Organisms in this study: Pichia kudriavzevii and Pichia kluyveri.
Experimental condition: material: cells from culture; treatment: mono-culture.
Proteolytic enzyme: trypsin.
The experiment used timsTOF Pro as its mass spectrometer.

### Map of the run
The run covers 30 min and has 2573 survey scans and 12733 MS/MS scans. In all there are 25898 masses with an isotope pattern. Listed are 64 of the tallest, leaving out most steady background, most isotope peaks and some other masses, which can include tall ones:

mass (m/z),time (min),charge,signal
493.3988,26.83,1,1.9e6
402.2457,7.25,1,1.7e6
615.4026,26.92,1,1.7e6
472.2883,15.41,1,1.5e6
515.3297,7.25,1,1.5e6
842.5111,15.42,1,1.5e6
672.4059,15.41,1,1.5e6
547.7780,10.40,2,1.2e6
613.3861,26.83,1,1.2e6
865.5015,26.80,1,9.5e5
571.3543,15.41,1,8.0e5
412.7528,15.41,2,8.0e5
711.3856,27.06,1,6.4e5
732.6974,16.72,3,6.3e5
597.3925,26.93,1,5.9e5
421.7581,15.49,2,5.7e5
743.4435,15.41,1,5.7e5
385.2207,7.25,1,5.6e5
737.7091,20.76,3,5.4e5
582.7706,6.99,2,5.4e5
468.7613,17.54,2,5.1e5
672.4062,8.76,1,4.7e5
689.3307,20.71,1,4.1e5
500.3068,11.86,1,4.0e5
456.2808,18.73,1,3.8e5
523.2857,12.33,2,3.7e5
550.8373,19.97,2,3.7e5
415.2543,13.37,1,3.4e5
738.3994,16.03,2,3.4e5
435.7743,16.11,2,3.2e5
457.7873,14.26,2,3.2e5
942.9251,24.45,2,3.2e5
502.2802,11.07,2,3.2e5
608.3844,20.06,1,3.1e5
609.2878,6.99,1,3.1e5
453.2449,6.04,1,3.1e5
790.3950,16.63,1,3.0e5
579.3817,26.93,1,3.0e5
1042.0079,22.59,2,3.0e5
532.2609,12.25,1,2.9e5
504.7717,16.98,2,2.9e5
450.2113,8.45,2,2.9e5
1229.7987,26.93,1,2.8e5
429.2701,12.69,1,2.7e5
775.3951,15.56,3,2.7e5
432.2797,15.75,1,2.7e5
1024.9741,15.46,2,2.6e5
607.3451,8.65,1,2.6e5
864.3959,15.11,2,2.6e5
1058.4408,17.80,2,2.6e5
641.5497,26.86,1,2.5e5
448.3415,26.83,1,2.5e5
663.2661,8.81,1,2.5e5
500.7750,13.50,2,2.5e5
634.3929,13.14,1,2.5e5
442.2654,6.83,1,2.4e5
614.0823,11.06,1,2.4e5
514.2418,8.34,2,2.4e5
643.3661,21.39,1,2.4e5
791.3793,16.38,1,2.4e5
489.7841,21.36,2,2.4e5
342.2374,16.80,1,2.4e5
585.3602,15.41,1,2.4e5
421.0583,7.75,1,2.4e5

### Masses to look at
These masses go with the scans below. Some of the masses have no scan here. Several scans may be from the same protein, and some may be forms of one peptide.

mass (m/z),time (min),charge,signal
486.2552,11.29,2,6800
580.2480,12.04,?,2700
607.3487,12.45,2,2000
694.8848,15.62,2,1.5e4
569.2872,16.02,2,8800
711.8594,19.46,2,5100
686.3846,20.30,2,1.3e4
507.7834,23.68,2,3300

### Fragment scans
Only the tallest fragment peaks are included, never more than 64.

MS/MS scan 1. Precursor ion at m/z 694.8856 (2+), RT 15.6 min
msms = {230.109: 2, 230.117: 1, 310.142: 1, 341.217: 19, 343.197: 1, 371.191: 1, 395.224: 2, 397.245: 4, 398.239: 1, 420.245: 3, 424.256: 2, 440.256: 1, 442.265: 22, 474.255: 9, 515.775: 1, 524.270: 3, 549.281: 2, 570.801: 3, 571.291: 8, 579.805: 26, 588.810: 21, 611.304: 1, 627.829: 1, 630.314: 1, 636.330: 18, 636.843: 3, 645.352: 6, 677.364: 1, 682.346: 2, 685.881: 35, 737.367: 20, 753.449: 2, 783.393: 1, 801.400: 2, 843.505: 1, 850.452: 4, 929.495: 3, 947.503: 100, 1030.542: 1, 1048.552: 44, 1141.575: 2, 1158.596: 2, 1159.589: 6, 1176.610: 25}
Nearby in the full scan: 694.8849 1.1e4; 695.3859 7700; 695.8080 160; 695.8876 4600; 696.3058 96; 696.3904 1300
Matches:
#1 VIQTPITSETATK (prob. 99%)
Annotated peaks: [(341.217, "b3"), (343.197, "int(IQT)"), (420.245, "y4"), (424.256, "b4-H2O"), (442.265, "b4"), (474.255, "y9²⁺"), (515.775, "y10-H2O²⁺"), (579.805, "y11-H2O²⁺"), (588.810, "y11²⁺"), (636.843, "y12-NH3²⁺"), (645.352, "y12²⁺"), (685.881, "prec-H2O²⁺"), (737.367, "y7"), (753.449, "b7"), (850.452, "y8"), (929.495, "y9-H2O"), (947.503, "y9"), (1030.542, "y10-H2O"), (1048.552, "y10"), (1158.596, "y11-H2O"), (1159.589, "y11-NH3"), (1176.610, "y11")]

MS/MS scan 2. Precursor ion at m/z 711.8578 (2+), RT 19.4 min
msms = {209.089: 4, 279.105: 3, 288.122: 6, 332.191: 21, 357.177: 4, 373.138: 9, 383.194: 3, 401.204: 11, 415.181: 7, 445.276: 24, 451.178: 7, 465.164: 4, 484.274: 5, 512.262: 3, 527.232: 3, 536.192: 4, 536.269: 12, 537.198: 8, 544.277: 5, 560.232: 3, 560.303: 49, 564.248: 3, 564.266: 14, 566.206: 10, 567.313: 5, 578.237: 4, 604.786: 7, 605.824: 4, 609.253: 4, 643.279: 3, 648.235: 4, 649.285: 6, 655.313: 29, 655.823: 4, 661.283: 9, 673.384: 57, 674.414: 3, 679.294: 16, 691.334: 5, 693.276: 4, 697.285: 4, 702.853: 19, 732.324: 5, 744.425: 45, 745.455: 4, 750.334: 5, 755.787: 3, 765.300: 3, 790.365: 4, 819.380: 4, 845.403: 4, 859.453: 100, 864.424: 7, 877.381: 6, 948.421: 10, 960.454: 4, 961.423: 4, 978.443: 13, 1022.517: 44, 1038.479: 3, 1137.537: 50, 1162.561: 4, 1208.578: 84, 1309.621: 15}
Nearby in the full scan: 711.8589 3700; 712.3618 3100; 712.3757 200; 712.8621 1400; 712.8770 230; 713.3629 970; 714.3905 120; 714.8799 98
Matches:
#1 LTADYDALDIANK (prob. 99%)
Annotated peaks: [(332.191, "y3"), (383.194, "b4-H2O"), (401.204, "b4"), (415.181, "int(DALD)"), (445.276, "y4"), (451.178, "int(TADY)"), (465.164, "int(ADYD)"), (536.269, "a5"), (560.303, "y5"), (564.266, "b5"), (604.786, "y11²⁺"), (655.313, "y12²⁺"), (661.283, "b6-H2O"), (673.384, "y6"), (679.294, "b6"), (702.853, "prec-H2O²⁺"), (732.324, "b7-H2O"), (744.425, "y7"), (750.334, "b7"), (845.403, "b8-H2O"), (859.453, "y8"), (978.443, "b9"), (1022.517, "y9"), (1137.537, "y10"), (1162.561, "b11"), (1208.578, "y11"), (1309.621, "y12")]

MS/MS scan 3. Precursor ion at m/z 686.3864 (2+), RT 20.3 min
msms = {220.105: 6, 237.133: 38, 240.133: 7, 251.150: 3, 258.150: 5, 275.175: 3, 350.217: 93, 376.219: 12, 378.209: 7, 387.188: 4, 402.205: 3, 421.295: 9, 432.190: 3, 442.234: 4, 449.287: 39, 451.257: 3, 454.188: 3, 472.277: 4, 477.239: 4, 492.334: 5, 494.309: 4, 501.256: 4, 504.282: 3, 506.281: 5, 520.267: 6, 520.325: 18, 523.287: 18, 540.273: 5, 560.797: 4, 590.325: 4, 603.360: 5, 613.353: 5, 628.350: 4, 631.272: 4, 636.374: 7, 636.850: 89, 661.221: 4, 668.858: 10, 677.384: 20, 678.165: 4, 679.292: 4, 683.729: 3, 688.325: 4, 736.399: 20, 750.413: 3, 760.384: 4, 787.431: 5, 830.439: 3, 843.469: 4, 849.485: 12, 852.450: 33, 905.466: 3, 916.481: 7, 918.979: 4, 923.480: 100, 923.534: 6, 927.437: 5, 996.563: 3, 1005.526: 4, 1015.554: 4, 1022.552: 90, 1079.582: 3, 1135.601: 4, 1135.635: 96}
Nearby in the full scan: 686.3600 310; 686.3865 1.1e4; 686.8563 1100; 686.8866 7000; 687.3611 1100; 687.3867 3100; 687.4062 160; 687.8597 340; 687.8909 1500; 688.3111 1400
Matches:
#1 VHLVATDIFTQK (prob. 99%)
Annotated peaks: [(237.133, "b2"), (251.150, "int(HL)"), (275.175, "y2"), (350.217, "b3"), (376.219, "y3"), (387.188, "int(VATD)"), (421.295, "a4"), (449.287, "b4"), (520.325, "b5"), (523.287, "y4"), (603.360, "b6-H2O"), (636.374, "y5"), (636.850, "y11²⁺"), (677.384, "prec-H2O²⁺"), (736.399, "b7"), (849.485, "b8"), (852.450, "y7"), (905.466, "y8-H2O"), (923.480, "y8"), (996.563, "b9"), (1005.526, "y9-NH3"), (1022.552, "y9"), (1079.582, "b10-H2O"), (1135.635, "y10")]

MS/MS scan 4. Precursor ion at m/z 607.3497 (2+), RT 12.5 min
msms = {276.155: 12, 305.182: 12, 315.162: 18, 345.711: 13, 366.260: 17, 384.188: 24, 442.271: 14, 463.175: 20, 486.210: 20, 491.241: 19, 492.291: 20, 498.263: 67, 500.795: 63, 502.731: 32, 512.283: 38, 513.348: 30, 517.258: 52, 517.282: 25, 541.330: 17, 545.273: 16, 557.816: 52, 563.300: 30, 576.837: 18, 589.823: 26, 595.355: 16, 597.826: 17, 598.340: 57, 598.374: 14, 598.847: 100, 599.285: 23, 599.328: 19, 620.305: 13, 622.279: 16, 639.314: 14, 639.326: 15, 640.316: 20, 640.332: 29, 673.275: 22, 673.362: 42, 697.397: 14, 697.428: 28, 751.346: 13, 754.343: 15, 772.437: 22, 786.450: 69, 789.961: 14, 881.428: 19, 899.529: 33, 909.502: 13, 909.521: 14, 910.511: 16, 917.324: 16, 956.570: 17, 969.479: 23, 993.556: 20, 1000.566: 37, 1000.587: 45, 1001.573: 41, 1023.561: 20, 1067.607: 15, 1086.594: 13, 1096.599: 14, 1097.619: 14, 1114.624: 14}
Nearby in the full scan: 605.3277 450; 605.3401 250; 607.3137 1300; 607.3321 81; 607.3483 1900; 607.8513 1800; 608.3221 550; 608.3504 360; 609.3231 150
Matches:
#1 VNTLIRPN(deam)GTK (prob. 98%)
Annotated peaks: [(305.182, "y3"), (315.162, "b3"), (500.795, "y9²⁺"), (517.258, "y5"), (541.330, "b5"), (557.816, "y10²⁺"), (598.340, "prec-H2O²⁺"), (673.362, "y6"), (697.428, "b6"), (786.450, "y7"), (899.529, "y8"), (909.521, "b8"), (1000.587, "y9"), (1096.599, "y10-H2O"), (1114.624, "y10")]

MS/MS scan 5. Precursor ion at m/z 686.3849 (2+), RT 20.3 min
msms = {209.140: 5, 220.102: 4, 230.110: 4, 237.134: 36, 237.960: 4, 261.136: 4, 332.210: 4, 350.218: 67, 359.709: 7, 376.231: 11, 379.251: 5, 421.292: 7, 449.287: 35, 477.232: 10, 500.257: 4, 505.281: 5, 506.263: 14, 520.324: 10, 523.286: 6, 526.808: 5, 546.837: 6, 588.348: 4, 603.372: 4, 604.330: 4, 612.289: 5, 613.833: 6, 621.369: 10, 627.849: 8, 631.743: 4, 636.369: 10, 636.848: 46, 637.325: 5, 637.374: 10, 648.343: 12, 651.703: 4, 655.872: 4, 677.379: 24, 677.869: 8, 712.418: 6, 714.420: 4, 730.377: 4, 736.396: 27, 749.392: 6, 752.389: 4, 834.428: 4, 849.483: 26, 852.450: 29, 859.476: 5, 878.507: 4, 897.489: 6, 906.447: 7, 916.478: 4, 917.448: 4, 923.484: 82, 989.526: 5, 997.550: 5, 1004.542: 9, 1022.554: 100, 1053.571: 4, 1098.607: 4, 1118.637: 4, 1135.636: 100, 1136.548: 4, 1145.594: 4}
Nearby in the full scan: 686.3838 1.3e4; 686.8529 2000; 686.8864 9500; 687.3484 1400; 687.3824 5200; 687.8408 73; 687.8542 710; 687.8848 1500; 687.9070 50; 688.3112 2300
Same precursor as scan 3 and at about the same time. The peaks in common include that scan's b8, y4, y5, y7, y8, y9, y10 and y11²⁺.
Matches:
#1 VHLVATDIFTQK (prob. 99%)
Annotated peaks: [(209.140, "a2"), (237.134, "b2"), (332.210, "b3-H2O"), (350.218, "b3"), (421.292, "a4"), (449.287, "b4"), (477.232, "int(TDIF)"), (505.281, "y4-H2O"), (506.263, "y4-NH3"), (520.324, "b5"), (523.286, "y4"), (604.330, "b11-H2O²⁺"), (621.369, "b6"), (627.849, "y11-H2O²⁺"), (636.369, "y5"), (636.848, "y11²⁺"), (677.379, "prec-H2O²⁺"), (677.869, "prec-NH3²⁺"), (736.396, "b7"), (834.428, "y7-H2O"), (849.483, "b8"), (852.450, "y7"), (906.447, "y8-NH3"), (923.484, "y8"), (1004.542, "y9-H2O"), (1022.554, "y9"), (1135.636, "y10")]

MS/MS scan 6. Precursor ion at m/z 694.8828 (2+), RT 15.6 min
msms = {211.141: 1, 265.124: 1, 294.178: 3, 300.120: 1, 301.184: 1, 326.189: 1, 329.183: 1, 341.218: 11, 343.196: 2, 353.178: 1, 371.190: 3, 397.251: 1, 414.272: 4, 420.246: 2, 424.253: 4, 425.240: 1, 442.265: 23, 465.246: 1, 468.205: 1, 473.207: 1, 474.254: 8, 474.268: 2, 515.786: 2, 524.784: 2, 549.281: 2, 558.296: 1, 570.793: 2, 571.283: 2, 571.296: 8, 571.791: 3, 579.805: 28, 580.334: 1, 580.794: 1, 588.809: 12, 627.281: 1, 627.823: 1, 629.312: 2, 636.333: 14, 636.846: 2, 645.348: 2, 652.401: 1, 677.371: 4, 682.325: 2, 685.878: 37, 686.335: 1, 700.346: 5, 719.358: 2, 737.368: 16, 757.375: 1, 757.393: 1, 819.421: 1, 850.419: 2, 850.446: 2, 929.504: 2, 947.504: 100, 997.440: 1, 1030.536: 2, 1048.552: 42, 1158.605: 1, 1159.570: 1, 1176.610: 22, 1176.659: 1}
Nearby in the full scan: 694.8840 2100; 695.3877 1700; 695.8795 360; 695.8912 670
The same precursor as scan 1 and at about the same time. Shared peaks include that scan's y7, y8, y9, y9²⁺, y10, y11, y11²⁺ and y12²⁺.
Matches:
#1 VIQTPITSETATK (prob. 99%)
Annotated peaks: [(301.184, "y3-H2O"), (341.218, "b3"), (343.196, "int(IQT)"), (414.272, "a4"), (420.246, "y4"), (424.253, "b4-H2O"), (425.240, "b4-NH3"), (442.265, "b4"), (465.246, "y9-H2O²⁺"), (474.254, "y9²⁺"), (524.784, "y10²⁺"), (549.281, "y5"), (579.805, "y11-H2O²⁺"), (588.809, "y11²⁺"), (629.312, "int(PITSET)"), (645.348, "y12²⁺"), (652.401, "b6"), (685.878, "prec-H2O²⁺"), (719.358, "y7-H2O"), (737.368, "y7"), (850.446, "y8"), (929.504, "y9-H2O"), (947.504, "y9"), (1030.536, "y10-H2O"), (1048.552, "y10"), (1158.605, "y11-H2O"), (1159.570, "y11-NH3"), (1176.610, "y11")]

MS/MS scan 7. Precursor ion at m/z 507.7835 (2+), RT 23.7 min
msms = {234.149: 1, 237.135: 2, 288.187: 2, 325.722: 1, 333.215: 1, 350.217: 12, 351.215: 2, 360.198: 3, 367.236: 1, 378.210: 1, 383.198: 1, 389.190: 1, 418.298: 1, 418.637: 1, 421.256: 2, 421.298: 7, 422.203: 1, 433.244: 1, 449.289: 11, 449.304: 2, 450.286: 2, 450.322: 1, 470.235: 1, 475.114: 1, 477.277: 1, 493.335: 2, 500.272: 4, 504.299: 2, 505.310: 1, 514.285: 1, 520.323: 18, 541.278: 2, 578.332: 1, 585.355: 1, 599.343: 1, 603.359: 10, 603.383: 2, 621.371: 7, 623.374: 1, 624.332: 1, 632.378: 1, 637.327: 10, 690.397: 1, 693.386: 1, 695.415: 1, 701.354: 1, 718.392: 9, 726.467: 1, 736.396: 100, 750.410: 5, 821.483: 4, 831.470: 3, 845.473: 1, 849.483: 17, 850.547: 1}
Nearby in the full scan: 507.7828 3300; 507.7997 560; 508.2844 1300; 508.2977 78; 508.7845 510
Relative to scan 5, this peptide measures about 357.20 Da lighter. Recurring here: that scan's b2, b3, b4, b5, b6, b7 and b8.
Matches:
#1 VHLVATDIF (prob. 99%)
Annotated peaks: [(237.135, "b2"), (350.217, "b3"), (421.256, "int(HLVA)"), (449.289, "b4"), (520.323, "b5"), (603.359, "b6-H2O"), (621.371, "b6"), (718.392, "b7-H2O"), (736.396, "b7"), (821.483, "a8"), (831.470, "b8-H2O"), (849.483, "b8")]

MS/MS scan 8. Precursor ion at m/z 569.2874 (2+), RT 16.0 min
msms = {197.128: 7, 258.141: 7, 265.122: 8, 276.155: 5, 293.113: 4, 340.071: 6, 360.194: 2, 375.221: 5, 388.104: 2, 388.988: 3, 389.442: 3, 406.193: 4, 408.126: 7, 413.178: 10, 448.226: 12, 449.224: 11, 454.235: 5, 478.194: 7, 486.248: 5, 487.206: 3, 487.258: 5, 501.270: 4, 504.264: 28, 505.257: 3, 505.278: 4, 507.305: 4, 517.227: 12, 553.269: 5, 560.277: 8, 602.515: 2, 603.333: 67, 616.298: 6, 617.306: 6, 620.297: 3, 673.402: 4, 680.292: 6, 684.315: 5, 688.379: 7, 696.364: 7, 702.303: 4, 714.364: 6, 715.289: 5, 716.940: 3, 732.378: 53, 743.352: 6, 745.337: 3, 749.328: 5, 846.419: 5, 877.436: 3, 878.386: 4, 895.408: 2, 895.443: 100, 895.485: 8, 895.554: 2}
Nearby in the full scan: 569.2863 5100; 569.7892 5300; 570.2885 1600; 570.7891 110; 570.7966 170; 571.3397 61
Matches:
#1 ELYEVEVEK (prob. 99%)
Annotated peaks: [(258.141, "y2-H2O"), (276.155, "y2"), (293.113, "int(YE)"), (375.221, "y3"), (406.193, "b3"), (448.226, "y7²⁺"), (486.248, "y4-H2O"), (504.264, "y4"), (517.227, "b4-H2O"), (560.277, "prec-H2O²⁺"), (603.333, "y5"), (616.298, "b5-H2O"), (714.364, "y6-H2O"), (732.378, "y6"), (745.337, "b6-H2O"), (877.436, "y7-H2O"), (895.443, "y7")]

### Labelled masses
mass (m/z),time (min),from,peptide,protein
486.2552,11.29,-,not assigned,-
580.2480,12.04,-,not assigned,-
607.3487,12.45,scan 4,VNTLIRPN(deam)GTK,Large ribosomal subunit protein uL23 (A0AAV5QX23)
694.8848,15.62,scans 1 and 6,VIQTPITSETATK,Large ribosomal subunit protein uL23 (A0AAV5QX23)
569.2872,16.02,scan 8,ELYEVEVEK,Large ribosomal subunit protein uL23 (A0AAV5QX23)
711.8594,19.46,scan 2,LTADYDALDIANK,Large ribosomal subunit protein uL23 (A0AAV5QX23)
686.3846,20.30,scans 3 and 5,VHLVATDIFTQK,Eukaryotic translation initiation factor 5A (A0AAV5R7Q6)
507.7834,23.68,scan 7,VHLVATDIF,Eukaryotic translation initiation factor 5A (A0AAV5R7Q6)

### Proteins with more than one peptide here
- Scans 1, 2, 4, 6 and 8: 4 peptides of Large ribosomal subunit protein uL23 (DAPK24_000500, A0AAV5QX23). These scans cover residues 62-74, 101-120 and 126-138 of its 142 residues.
- Scans 3, 5 and 7: 2 peptides of Eukaryotic translation initiation factor 5A (DAPK24_032060, A0AAV5R7Q6). These scans cover residues 57-68 of its 157 residues.